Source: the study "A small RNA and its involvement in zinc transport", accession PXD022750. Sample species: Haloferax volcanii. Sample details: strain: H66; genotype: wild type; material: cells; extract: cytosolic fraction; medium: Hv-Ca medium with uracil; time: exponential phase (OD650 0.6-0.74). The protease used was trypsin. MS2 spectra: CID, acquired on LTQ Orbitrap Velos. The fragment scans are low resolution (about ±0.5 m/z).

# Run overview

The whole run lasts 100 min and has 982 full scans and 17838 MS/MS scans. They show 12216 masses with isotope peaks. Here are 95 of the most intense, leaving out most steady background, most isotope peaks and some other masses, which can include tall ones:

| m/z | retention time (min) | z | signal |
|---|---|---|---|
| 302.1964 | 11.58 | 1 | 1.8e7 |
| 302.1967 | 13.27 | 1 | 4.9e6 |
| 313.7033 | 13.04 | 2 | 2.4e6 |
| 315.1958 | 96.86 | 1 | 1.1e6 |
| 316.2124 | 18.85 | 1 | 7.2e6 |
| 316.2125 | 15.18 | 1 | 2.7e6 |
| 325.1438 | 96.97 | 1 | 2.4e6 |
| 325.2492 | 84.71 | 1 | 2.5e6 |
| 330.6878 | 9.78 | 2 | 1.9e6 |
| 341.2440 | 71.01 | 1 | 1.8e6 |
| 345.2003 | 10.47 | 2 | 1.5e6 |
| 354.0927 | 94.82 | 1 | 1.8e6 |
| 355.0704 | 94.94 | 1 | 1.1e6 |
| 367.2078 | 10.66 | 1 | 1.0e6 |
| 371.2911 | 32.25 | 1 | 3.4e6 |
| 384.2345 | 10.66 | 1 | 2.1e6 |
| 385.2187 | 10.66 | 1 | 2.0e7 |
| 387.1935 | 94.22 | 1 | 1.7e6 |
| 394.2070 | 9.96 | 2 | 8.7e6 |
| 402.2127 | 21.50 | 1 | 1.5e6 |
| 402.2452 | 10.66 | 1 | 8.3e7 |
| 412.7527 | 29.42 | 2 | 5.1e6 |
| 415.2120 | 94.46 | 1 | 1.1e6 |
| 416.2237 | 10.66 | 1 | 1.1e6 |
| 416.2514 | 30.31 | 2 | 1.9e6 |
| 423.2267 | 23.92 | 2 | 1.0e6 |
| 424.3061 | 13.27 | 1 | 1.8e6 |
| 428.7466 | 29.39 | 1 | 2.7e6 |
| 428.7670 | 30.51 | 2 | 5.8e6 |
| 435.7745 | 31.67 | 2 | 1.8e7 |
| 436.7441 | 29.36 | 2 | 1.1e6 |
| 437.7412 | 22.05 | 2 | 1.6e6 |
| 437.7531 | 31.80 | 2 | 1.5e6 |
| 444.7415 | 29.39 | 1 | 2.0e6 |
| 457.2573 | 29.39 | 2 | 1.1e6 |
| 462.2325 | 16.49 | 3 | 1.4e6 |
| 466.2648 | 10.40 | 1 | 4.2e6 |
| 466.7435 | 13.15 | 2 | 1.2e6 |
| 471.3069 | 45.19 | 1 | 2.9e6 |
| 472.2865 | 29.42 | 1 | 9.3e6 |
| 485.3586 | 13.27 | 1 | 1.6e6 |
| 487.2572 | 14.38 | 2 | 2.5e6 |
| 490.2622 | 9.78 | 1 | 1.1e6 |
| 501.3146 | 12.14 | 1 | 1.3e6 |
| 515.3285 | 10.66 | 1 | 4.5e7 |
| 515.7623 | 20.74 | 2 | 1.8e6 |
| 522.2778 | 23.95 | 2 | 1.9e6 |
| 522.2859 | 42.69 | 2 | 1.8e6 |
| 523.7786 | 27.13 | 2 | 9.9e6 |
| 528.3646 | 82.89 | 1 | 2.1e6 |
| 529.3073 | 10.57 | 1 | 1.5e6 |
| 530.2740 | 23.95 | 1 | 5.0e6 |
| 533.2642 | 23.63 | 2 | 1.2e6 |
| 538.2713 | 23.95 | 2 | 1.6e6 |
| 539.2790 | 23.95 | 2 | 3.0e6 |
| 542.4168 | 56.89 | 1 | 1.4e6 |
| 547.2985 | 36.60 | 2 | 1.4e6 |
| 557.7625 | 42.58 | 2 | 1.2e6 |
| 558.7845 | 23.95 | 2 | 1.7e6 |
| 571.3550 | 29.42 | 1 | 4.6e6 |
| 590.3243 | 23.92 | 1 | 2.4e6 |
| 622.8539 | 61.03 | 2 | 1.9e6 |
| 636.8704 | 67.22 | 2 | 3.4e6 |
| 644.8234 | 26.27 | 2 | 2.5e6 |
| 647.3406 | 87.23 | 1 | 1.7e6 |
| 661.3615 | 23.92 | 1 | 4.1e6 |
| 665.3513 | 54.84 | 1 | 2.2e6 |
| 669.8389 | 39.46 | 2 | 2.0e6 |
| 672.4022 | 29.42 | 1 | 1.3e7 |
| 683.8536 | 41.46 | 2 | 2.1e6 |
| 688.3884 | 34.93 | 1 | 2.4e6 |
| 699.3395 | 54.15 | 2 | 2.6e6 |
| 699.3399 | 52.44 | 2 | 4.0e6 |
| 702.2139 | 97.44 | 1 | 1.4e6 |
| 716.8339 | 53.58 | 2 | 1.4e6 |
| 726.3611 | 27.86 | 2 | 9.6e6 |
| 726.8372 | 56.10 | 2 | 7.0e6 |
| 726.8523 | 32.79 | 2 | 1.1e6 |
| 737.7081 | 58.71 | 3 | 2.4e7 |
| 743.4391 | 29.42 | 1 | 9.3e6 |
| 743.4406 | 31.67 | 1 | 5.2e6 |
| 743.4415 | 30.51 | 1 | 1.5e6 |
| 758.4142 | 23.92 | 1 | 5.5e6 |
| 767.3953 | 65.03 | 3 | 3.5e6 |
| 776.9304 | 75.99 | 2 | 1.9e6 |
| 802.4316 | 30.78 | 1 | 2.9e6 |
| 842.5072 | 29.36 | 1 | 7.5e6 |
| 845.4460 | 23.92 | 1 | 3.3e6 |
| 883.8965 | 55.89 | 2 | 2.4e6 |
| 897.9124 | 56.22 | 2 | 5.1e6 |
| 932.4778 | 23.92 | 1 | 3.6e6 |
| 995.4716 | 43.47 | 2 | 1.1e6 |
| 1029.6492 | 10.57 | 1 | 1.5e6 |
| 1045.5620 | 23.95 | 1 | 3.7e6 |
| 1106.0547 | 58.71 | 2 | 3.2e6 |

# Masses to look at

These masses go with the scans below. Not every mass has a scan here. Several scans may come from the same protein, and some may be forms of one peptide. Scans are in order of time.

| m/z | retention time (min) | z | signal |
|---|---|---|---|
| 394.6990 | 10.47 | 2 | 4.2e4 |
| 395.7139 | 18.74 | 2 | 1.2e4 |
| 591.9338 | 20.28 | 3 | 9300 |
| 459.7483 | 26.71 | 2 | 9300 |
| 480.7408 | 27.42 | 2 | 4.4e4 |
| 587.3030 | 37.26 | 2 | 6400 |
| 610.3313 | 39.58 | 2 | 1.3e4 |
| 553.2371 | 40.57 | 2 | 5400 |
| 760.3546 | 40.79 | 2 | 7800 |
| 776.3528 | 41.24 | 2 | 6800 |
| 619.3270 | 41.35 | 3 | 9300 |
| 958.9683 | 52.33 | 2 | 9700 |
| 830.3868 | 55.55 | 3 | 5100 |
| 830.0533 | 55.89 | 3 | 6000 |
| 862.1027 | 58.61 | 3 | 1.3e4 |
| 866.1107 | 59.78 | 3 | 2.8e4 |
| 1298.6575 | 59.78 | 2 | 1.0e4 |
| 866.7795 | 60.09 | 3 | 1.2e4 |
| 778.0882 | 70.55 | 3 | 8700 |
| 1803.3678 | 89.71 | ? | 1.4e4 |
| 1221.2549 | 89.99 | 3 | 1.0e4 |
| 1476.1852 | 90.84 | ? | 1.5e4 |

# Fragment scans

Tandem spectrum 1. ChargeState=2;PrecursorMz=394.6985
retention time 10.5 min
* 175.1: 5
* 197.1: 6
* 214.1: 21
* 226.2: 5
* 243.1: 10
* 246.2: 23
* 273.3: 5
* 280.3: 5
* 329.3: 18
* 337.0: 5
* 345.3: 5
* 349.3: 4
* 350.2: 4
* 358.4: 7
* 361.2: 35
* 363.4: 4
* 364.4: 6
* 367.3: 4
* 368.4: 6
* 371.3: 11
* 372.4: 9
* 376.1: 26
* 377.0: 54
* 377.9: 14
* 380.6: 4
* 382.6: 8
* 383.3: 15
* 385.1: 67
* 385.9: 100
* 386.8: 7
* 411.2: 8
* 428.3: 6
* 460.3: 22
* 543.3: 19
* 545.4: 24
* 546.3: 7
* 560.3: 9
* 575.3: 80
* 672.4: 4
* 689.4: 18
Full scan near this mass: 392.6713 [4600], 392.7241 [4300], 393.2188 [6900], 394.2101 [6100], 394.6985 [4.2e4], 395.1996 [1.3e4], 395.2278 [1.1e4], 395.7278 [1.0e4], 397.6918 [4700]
Plausible peptides:
- VNDVDAR (very strong, 99%)
Protein: Glycosyltransferase (FQA18_07530, A0A558GBY0)
Fragment ions:
y1	175.1
b2-NH3	197.1
b2	214.1
y2	246.2
b3	329.3
y6^2	345.3
y3	361.2
precursor-H2O^2	385.9
b4-NH3	411.2
b4	428.3
y4	460.3
b5	543.3
y5	575.3
y6-NH3	672.4
y6	689.4

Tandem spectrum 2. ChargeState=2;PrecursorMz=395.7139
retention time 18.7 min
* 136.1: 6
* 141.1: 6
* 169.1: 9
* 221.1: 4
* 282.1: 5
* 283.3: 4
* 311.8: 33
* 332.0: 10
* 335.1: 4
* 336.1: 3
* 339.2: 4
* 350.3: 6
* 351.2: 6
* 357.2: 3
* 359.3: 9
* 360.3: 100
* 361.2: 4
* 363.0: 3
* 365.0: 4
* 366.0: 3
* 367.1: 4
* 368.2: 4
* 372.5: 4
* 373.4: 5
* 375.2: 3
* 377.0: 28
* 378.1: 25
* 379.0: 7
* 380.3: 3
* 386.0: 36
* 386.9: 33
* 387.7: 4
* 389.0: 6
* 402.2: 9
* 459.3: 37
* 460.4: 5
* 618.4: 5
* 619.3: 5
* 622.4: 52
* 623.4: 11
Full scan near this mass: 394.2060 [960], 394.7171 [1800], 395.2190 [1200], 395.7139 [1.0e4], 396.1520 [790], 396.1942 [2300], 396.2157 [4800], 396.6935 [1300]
Plausible peptides:
- APYGGGIR (strong, 95%)
Protein: Alpha-ketoacid dehydrogenase subunit beta (pdhB, Q9Y8I6)
Fragment ions:
immonium Y	136.1
a2	141.1
b2	169.1
y6^2	311.8
b3	332.0
y7^2	360.3
y4	402.2
y5	459.3
y5 isotope	460.4
y6	622.4
y6 isotope	623.4

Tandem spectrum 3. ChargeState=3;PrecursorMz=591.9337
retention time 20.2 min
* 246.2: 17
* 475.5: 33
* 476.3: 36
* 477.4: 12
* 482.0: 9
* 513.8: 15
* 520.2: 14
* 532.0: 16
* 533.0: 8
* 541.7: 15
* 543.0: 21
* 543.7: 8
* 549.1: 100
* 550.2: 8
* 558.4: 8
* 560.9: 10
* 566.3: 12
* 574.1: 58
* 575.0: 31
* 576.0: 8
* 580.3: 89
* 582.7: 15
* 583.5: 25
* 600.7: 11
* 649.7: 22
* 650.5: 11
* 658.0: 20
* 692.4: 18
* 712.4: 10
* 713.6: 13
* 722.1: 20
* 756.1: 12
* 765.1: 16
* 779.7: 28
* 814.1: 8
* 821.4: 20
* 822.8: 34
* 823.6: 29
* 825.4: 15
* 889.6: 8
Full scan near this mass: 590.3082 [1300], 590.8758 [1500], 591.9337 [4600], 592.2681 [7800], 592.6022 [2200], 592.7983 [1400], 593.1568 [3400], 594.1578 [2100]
Plausible peptides:
- (+42.01)-SSDQDHLKETDTEAR (very strong, 99%)
Protein: FeS assembly protein SufB (C498_14438, A0A384L608)
Fragment ions:
y2	246.2
y8^2	475.5
y4	476.3
y12^3	482.0
y13^3	520.2
y9^2	532.0
b9^2	541.7
y14^3	549.1
b5-NH3	558.4
b10-H2O^2	583.5
y10^2	600.7
y11^2	658.0
y6	692.4
b6	712.4
y12^2	722.1
b13^2	765.1
y13^2	779.7
y14-H2O^2	814.1
y7	821.4
y14^2	822.8
b7	825.4

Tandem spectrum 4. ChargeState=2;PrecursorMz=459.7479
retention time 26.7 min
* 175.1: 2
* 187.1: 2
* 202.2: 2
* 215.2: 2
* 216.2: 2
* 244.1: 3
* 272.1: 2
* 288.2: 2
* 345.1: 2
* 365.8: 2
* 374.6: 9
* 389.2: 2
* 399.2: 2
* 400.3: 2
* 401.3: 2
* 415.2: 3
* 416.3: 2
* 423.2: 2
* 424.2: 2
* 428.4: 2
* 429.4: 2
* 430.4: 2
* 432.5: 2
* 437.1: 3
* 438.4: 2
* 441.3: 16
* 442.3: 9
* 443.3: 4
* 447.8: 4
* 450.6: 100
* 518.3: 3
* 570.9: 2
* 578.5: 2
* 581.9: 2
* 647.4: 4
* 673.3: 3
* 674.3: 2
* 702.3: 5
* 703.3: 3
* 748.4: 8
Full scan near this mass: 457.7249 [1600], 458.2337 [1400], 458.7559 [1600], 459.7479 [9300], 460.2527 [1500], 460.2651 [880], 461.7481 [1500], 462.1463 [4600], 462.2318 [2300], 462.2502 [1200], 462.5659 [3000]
Plausible peptides:
- GLTEETIR (very strong, 99%)
Protein: FeS assembly protein SufB (C498_14438, A0A384L608)
Fragment ions:
y1	175.1
a3	244.1
y6^2	374.6
y3	389.2
precursor-H2O^2	450.6
y4	518.3
y5	647.4
y6	748.4

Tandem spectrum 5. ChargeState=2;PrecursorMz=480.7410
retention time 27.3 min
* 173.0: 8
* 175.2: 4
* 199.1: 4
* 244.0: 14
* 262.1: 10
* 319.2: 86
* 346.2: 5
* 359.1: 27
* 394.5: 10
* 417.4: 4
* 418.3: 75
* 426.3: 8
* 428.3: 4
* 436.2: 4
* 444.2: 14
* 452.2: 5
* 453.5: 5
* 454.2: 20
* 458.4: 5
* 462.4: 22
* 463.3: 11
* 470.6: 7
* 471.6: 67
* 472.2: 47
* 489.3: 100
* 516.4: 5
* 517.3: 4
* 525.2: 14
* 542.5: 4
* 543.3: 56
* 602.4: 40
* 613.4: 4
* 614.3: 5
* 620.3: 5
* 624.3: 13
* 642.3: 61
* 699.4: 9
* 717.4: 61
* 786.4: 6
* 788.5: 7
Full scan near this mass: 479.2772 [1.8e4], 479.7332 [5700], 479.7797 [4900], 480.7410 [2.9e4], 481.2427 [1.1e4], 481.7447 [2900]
Plausible peptides:
- DGADLAVGSR (very strong, 99%)
Protein: Glycosyltransferase (FQA18_07530, A0A558GBY0)
Fragment ions:
b2	173.0
y1	175.2
b3	244.0
y2	262.1
y3	319.2
b4	359.1
y4	418.3
a5	444.2
b5-H2O	454.2
precursor-H2O^2	471.6
y5	489.3
b6-H2O	525.2
b6	543.3
y6	602.4
a7	614.3
b7-H2O	624.3
b7	642.3
b8	699.4
y7	717.4
b9	786.4
y8	788.5

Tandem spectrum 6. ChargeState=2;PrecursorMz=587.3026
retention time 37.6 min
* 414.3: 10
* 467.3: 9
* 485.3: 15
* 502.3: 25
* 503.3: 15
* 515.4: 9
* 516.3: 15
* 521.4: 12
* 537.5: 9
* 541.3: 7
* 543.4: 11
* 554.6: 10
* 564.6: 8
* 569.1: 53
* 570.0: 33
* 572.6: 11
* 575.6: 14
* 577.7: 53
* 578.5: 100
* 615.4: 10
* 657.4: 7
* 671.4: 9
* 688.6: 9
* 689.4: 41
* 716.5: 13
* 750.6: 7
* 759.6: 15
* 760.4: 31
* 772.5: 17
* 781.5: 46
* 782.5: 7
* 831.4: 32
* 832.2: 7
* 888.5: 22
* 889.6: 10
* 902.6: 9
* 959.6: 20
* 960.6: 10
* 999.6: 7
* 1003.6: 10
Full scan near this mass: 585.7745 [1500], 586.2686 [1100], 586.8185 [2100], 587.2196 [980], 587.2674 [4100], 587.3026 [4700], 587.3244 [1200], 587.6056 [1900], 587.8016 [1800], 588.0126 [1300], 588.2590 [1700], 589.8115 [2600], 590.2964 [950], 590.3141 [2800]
Plausible peptides:
- AVTAAAWNDVR (very strong, 99%)
Protein: Glycosyltransferase (FQA18_07530, A0A558GBY0)
Fragment ions:
b5	414.3
b6-H2O	467.3
b6	485.3
y9^2	502.3
y4	503.3
precursor-H2O^2	578.5
b7	671.4
y5	689.4
y6	760.4
y7	831.4
y7 isotope	832.2
y8	902.6
b10	999.6
y9	1003.6

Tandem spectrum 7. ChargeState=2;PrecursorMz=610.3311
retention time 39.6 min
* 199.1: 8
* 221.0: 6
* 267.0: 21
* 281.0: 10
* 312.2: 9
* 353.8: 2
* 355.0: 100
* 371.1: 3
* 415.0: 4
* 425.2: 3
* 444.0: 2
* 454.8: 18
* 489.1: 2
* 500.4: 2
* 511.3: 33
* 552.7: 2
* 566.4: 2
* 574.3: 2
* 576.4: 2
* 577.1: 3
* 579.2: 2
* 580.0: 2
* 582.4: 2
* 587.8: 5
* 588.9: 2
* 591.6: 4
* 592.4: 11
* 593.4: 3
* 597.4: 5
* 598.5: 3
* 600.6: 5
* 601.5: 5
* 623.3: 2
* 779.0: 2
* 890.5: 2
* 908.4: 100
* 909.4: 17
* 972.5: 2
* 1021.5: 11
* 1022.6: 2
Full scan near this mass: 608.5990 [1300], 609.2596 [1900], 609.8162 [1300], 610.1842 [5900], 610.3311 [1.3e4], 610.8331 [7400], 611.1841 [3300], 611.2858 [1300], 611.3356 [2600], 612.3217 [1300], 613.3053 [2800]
Plausible peptides:
- VVIPSTPYDTK (strong, 90%)
Protein: Alpha-ketoacid dehydrogenase subunit beta (pdhB, Q9Y8I6)
Fragment ions:
b2	199.1
b3	312.2
y8^2	454.8
y9^2	511.3
b6	597.4
precursor-H2O^2	601.5
y8	908.4
y8 isotope	909.4
b9	972.5
y9	1021.5
y9 isotope	1022.6

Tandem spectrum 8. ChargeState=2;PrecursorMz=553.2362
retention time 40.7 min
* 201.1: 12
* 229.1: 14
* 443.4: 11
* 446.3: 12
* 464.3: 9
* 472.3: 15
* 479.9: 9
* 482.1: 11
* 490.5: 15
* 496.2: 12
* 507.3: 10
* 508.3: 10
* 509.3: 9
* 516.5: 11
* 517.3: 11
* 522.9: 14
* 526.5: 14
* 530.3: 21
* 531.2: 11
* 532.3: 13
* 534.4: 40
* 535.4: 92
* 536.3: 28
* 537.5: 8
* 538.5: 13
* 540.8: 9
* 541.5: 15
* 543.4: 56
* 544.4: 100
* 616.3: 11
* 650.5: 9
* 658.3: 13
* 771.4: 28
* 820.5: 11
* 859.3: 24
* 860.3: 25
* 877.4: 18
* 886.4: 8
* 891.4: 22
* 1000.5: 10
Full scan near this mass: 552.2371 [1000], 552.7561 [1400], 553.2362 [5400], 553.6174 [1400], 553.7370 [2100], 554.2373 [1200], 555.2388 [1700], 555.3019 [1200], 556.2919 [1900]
Plausible peptides:
- DIGGEADIDNS (very strong, 99%)
Protein: HalX domain-containing protein (JK351_00820, A0A8T5BY15)
Fragment ions:
a2	201.1
b2	229.1
b5	472.3
b6	543.4
precursor-H2O^2	544.4
y6-H2O	616.3
b7	658.3
b8	771.4
y8	820.5
y9-NH3	860.3
y9	877.4
b9	886.4
b10	1000.5

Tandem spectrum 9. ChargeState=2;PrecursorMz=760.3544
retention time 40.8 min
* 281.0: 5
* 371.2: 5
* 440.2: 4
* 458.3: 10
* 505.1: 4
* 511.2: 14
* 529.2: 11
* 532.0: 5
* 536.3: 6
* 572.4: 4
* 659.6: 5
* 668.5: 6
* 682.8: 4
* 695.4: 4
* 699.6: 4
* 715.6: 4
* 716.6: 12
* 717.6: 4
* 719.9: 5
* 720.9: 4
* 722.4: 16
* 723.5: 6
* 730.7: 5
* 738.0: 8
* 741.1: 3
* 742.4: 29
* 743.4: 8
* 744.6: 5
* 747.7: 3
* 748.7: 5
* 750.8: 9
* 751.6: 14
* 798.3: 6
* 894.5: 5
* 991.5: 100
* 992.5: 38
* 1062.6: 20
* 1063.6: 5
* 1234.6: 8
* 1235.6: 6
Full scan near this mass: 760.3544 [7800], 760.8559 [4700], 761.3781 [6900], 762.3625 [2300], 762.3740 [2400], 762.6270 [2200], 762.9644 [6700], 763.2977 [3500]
Plausible peptides:
- SPTGDAPGDSVFVDR (very strong, 99%)
Protein: DNA-binding protein (GOC85_02555, A0A8T5CLH6)
Fragment ions:
y3-H2O	371.2
b5-H2O	440.2
b5	458.3
b6-H2O	511.2
b6	529.2
y10^2	532.0
y4	536.3
y13^2	668.5
y6	722.4
y6 isotope	723.5
precursor-H2O^2	751.6
b9	798.3
y8	894.5
y9	991.5
y9 isotope	992.5
y10	1062.6
y10 isotope	1063.6
y12	1234.6
y12 isotope	1235.6

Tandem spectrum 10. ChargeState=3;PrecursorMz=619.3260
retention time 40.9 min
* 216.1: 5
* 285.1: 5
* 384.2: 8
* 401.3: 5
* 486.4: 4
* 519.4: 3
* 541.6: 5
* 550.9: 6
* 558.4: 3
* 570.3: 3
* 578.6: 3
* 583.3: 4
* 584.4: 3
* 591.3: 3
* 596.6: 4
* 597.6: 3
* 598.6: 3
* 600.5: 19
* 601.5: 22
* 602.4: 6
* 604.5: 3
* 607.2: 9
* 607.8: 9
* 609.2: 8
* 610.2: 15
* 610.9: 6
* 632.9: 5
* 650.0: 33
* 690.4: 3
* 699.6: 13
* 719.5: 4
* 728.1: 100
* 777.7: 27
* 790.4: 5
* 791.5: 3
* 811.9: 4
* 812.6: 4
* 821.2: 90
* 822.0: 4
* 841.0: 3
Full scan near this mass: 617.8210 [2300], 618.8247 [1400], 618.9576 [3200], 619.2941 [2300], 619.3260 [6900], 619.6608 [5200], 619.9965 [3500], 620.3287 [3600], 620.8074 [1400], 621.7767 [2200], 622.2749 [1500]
Plausible peptides:
- SQSVGVVVPAYRPDPER (very strong, 99%)
Protein: Glycosyltransferase (FQA18_07530, A0A558GBY0)
Fragment ions:
b2	216.1
b3-H2O	285.1
b4-H2O or y3-NH3	384.2
y3	401.3
y9^2	550.9
b6	558.4
y10^2	600.5
y11^2	650.0
y12^2	699.6
y13^2	728.1
y14^2	777.7
y15^2	821.2

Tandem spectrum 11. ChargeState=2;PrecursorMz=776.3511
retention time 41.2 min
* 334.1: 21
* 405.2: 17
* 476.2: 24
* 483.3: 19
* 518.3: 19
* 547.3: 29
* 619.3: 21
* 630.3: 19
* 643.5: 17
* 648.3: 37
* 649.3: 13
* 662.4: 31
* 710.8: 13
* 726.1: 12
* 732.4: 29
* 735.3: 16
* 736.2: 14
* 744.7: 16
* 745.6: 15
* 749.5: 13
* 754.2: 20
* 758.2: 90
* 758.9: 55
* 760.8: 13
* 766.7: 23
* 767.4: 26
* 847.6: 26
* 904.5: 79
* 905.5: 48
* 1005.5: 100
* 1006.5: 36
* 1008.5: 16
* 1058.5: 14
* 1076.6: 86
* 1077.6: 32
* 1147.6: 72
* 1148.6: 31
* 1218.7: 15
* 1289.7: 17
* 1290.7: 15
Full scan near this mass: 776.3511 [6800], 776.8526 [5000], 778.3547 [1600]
Plausible peptides:
- DM(+15.99)AAAATGDLTDEVR (very strong, 99%)
Protein: Pyrroline-5-carboxylate reductase (proC, A0A558GDW9)
Fragment ions:
b3	334.1
b4	405.2
b5	476.2
y4	518.3
b6	547.3
y5	619.3
b7-H2O	630.3
b7	648.3
b7 isotope	649.3
y6	732.4
precursor-H2O^2	767.4
y7	847.6
y8	904.5
y8 isotope	905.5
y9	1005.5
y9 isotope	1006.5
y10-H2O	1058.5
y10	1076.6
y10 isotope	1077.6
y11	1147.6
y11 isotope	1148.6
y12	1218.7
y13	1289.7
y13 isotope	1290.7

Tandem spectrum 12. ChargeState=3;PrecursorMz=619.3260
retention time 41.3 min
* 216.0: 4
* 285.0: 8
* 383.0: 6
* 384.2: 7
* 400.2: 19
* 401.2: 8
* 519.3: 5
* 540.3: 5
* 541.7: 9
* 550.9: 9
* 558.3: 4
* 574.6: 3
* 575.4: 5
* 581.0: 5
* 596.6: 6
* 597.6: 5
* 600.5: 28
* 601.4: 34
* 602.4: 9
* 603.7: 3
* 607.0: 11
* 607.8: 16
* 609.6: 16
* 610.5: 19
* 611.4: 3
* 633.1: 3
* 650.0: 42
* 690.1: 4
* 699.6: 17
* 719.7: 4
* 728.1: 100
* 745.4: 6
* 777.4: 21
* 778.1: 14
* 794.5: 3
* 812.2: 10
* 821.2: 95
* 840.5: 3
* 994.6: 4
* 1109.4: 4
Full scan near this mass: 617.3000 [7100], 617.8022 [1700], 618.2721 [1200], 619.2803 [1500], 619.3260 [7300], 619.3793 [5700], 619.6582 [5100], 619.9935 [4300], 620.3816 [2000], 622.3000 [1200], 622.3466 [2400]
Same precursor as scan 10 and at about the same time. Shared peaks include scan 10's b2, b6, y9^2, y10^2, y11^2, y12^2, y13^2 and y15^2.
Plausible peptides:
- SQSVGVVVPAYRPDPER (strong, 90%)
Protein: Glycosyltransferase (FQA18_07530, A0A558GBY0)
Fragment ions:
b2	216.0
b3-H2O	285.0
b6-H2O	540.3
y9-H2O^2 or y15-H2O^3	541.7
y9^2	550.9
b6	558.3
y10^2	600.5
y11^2	650.0
y12^2	699.6
y13^2	728.1
y15-H2O^2	812.2
y15^2	821.2

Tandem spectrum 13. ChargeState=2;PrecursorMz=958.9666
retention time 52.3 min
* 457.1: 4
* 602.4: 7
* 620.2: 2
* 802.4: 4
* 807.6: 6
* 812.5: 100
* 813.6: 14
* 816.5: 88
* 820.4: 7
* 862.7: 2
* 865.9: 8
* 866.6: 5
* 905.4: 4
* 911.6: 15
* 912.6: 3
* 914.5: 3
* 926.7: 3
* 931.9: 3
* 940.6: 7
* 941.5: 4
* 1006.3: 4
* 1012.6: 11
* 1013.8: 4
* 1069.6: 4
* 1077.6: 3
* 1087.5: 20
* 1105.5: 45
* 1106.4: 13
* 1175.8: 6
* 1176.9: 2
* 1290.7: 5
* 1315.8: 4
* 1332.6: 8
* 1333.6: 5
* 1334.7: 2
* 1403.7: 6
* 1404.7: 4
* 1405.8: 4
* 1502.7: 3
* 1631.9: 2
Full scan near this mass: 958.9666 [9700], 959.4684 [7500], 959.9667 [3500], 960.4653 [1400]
Plausible peptides:
- GEVPEDDYTVPIGEAAVR (very strong, 99%)
Protein: Alpha-ketoacid dehydrogenase subunit beta (pdhB, Q9Y8I6)
Fragment ions:
y6	602.4
y8	812.5
y8 isotope	813.6
y15^2	816.5
y16^2	865.9
b8	905.4
y9	911.6
y9 isotope	912.6
y10	1012.6
y10 isotope	1013.8
a10	1077.6
b10-H2O	1087.5
b10	1105.5
b10 isotope	1106.4
y11	1175.8
y11 isotope	1176.9
y12	1290.7
b12	1315.8
y13	1405.8
y15	1631.9

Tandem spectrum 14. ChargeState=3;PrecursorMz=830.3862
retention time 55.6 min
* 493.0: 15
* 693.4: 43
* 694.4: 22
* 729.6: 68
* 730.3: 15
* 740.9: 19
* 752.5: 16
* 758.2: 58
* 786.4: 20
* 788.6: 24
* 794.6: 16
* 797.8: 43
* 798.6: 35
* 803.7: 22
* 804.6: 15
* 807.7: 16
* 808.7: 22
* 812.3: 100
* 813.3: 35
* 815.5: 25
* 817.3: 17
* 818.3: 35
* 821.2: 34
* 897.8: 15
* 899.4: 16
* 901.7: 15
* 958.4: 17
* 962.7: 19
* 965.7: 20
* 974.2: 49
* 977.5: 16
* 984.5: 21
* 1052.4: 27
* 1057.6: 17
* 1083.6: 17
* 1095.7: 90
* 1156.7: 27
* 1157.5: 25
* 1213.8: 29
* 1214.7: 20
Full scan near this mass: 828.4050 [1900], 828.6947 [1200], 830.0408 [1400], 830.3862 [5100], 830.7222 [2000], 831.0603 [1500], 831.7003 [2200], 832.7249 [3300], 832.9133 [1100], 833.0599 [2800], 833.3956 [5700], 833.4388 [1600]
Plausible peptides:
- NALSGVGAQYESEVVYQNM(+15.99)QER isolated at M+1 (strong, 90%)
Protein: FeS assembly protein SufB (C498_14438, A0A384L608)
Fragment ions:
y7^2	493.0
y5	693.4
y5 isotope	694.4
y6	821.2
y16^2	974.2
y7	984.5
y18^2	1052.4
y8	1083.6
y19^2	1095.7

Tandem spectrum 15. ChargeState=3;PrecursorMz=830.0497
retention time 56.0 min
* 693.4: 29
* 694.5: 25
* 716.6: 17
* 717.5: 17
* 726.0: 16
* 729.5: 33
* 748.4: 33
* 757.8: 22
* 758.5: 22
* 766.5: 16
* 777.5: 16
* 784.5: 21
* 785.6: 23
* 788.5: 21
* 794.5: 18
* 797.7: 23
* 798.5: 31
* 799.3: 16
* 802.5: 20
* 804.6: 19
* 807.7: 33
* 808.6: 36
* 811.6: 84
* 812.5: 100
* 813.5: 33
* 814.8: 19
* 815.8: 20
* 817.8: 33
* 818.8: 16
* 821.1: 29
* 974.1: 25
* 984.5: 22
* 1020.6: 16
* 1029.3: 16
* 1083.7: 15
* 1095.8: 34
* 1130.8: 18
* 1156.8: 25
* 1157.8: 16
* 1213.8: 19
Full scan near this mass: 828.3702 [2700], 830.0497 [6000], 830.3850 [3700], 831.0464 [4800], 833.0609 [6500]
Plausible peptides:
- NALSGVGAQYESEVVYQNM(+15.99)QER (strong, 90%)
Protein: FeS assembly protein SufB (C498_14438, A0A384L608)
Fragment ions:
y5	693.4
b9	798.5
b9 isotope	799.3
y16^2	974.1
y7	984.5
b19^2	1029.3
y8	1083.7
y19^2	1095.8

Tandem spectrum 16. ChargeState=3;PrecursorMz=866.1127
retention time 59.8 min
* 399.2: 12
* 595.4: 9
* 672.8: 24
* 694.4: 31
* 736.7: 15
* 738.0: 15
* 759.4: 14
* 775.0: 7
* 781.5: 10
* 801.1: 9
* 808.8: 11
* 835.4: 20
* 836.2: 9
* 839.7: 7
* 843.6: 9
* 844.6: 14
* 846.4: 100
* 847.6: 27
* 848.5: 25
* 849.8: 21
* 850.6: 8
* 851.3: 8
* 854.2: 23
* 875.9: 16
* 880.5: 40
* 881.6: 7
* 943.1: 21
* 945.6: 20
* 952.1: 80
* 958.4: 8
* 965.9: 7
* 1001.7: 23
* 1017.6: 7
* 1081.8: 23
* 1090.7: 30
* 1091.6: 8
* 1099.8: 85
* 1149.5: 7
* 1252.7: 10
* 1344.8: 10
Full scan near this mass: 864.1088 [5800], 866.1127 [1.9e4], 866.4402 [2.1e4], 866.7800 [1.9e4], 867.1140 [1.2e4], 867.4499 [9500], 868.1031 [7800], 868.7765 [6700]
Plausible peptides:
- VAEVPVVWEDQPNSTVSPVDTTVK (strong, 90%)
Protein: Glycosyltransferase (FQA18_07530, A0A558GBY0)
Fragment ions:
b4	399.2
b6	595.4
y13^2	672.8
b7	694.4
y7	759.4
y8	846.4
y8 isotope	847.6
b16^2	875.9
b8	880.5
b8 isotope	881.6
y17-H2O^2	943.1
y9	945.6
y17^2	952.1
y18^2	1001.7
b19^2	1017.6
y20-H2O^2	1090.7
y20^2	1099.8
y21^2	1149.5
b11	1252.7
y13	1344.8

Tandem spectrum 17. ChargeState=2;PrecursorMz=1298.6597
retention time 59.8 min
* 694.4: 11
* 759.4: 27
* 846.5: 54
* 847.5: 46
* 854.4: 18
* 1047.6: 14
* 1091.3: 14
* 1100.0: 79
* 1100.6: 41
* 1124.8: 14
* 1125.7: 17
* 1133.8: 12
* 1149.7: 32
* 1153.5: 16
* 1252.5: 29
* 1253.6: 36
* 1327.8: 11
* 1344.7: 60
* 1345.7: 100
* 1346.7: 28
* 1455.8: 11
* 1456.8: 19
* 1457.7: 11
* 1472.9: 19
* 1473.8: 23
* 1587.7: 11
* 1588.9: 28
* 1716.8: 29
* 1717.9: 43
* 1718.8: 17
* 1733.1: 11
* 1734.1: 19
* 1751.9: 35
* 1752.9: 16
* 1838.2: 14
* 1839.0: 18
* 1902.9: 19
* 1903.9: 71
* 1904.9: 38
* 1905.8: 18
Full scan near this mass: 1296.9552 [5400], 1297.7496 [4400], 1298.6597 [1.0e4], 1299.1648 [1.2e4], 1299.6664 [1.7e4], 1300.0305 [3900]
The same neutral mass as scan 16, in a different charge state and at about the same time. The peaks in common include that scan's b7, y7, y8, y13 and y20^2.
Plausible peptides:
- VAEVPVVWEDQPNSTVSPVDTTVK (strong, 90%)
Protein: Glycosyltransferase (FQA18_07530, A0A558GBY0)
Fragment ions:
b7	694.4
y7	759.4
y8	846.5
y20^2	1100.0
y11	1133.8
y13	1344.7
y14-NH3	1455.8
y14	1472.9
y15	1587.7
y16	1716.8
y17	1902.9

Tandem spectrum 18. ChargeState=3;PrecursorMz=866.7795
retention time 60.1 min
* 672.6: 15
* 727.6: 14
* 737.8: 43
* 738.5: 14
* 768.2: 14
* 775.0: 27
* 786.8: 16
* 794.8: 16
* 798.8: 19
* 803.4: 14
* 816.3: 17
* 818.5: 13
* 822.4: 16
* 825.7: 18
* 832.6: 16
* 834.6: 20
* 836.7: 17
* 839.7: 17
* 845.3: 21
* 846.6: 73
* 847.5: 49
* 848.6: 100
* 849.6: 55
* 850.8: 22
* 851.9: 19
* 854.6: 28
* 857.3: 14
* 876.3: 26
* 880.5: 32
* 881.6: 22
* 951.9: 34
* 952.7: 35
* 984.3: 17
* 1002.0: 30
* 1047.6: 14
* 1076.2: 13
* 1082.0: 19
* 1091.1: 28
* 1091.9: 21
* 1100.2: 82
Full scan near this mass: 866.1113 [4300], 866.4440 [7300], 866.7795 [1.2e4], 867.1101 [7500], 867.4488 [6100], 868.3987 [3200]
Plausible peptides:
- VAEVPVVWEDQPNSTVSPVDTTVK isolated at M+2 (weak, 40%)
- VAEVPVVWEDQPN(+0.98)STVSPVDTTVK isolated at M+1 (very weak, 5%)
Protein: Glycosyltransferase (FQA18_07530, A0A558GBY0), if the peptide is right
Fragment ions (first sequence):
y15^2	794.8
y8	846.6
y8 isotope	847.5
b8	880.5
b8 isotope	881.6
y17^2	951.9

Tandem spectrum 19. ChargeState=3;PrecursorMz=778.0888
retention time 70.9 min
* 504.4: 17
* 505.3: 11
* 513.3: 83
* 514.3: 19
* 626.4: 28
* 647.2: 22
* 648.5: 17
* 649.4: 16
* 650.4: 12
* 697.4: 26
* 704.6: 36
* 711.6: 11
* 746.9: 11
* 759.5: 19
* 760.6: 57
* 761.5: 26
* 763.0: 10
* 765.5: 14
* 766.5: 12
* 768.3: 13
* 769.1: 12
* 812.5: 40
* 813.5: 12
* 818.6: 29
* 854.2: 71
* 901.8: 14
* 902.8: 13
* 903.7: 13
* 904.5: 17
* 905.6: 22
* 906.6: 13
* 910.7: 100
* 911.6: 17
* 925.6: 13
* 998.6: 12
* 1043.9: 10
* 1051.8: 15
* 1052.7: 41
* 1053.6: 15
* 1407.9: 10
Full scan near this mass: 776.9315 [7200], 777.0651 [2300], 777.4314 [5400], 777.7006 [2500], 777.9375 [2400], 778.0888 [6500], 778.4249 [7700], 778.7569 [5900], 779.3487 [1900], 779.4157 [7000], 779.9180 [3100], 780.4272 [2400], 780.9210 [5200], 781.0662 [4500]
Plausible peptides:
- VELDAPRPETLDALDALPAVAR (strong, 90%)
Protein: Glycosyltransferase (FQA18_07530, A0A558GBY0)
Fragment ions:
b9^2	504.4
y5	513.3
y5 isotope	514.3
y6	626.4
y7	697.4
b13^2	704.6
b14^2	760.6
y8	812.5
y8 isotope	813.5
b15^2	818.6
b16^2	854.2
b17^2	910.7
y9	925.6
y20^2	1052.7

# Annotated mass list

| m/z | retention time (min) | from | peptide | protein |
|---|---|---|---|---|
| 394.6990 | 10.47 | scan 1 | VNDVDAR | Glycosyltransferase (A0A558GBY0) |
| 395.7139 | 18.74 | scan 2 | APYGGGIR | pdhB |
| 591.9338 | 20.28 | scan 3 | (+42.01)-SSDQDHLKETDTEAR | FeS assembly protein SufB (A0A384L608) |
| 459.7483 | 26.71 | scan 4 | GLTEETIR | FeS assembly protein SufB (A0A384L608) |
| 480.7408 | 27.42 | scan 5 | DGADLAVGSR | Glycosyltransferase (A0A558GBY0) |
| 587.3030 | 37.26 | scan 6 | AVTAAAWNDVR | Glycosyltransferase (A0A558GBY0) |
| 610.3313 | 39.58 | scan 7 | VVIPSTPYDTK | pdhB |
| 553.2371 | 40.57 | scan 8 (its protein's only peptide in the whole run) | DIGGEADIDNS | HalX domain-containing protein (A0A8T5BY15) (rests on one peptide) |
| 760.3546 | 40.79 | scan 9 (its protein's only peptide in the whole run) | SPTGDAPGDSVFVDR | DNA-binding protein (A0A8T5CLH6) (rests on one peptide) |
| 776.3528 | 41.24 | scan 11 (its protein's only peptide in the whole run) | DM(+15.99)AAAATGDLTDEVR | proC (rests on one peptide) |
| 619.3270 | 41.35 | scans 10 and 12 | SQSVGVVVPAYRPDPER | Glycosyltransferase (A0A558GBY0) |
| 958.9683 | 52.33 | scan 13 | GEVPEDDYTVPIGEAAVR | pdhB |
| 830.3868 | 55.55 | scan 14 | NALSGVGAQYESEVVYQNM(+15.99)QER isolated at M+1 | FeS assembly protein SufB (A0A384L608) |
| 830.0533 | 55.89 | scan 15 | NALSGVGAQYESEVVYQNM(+15.99)QER | FeS assembly protein SufB (A0A384L608) |
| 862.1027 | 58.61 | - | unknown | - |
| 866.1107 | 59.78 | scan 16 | VAEVPVVWEDQPNSTVSPVDTTVK | Glycosyltransferase (A0A558GBY0) |
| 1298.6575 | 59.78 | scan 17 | VAEVPVVWEDQPNSTVSPVDTTVK | Glycosyltransferase (A0A558GBY0) |
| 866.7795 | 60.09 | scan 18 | VAEVPVVWEDQPNSTVSPVDTTVK isolated at M+2 (only a guess) | Glycosyltransferase (A0A558GBY0), if the peptide is right |
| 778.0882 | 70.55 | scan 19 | VELDAPRPETLDALDALPAVAR | Glycosyltransferase (A0A558GBY0) |
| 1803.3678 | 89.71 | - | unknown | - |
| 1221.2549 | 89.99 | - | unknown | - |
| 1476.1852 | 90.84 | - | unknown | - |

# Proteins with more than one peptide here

- Scans 1, 5, 6, 10, 12, 16, 17 and 19: 6 peptides of Glycosyltransferase (FQA18_07530, A0A558GBY0). These scans cover residues 2-18, 37-65, 107-116, 159-169 and 194-217 of its 261 residues. Scan 18 may belong here too.
- Scans 2, 7 and 13: 3 peptides of Alpha-ketoacid dehydrogenase subunit beta (pdhB, Q9Y8I6). These scans cover residues 119-126, 147-157 and 184-201 of its 327 residues.
- Scans 3, 4, 14 and 15: 3 peptides of FeS assembly protein SufB (C498_14438, A0A384L608). These scans cover residues 2-16, 32-39 and 124-145 of its 476 residues.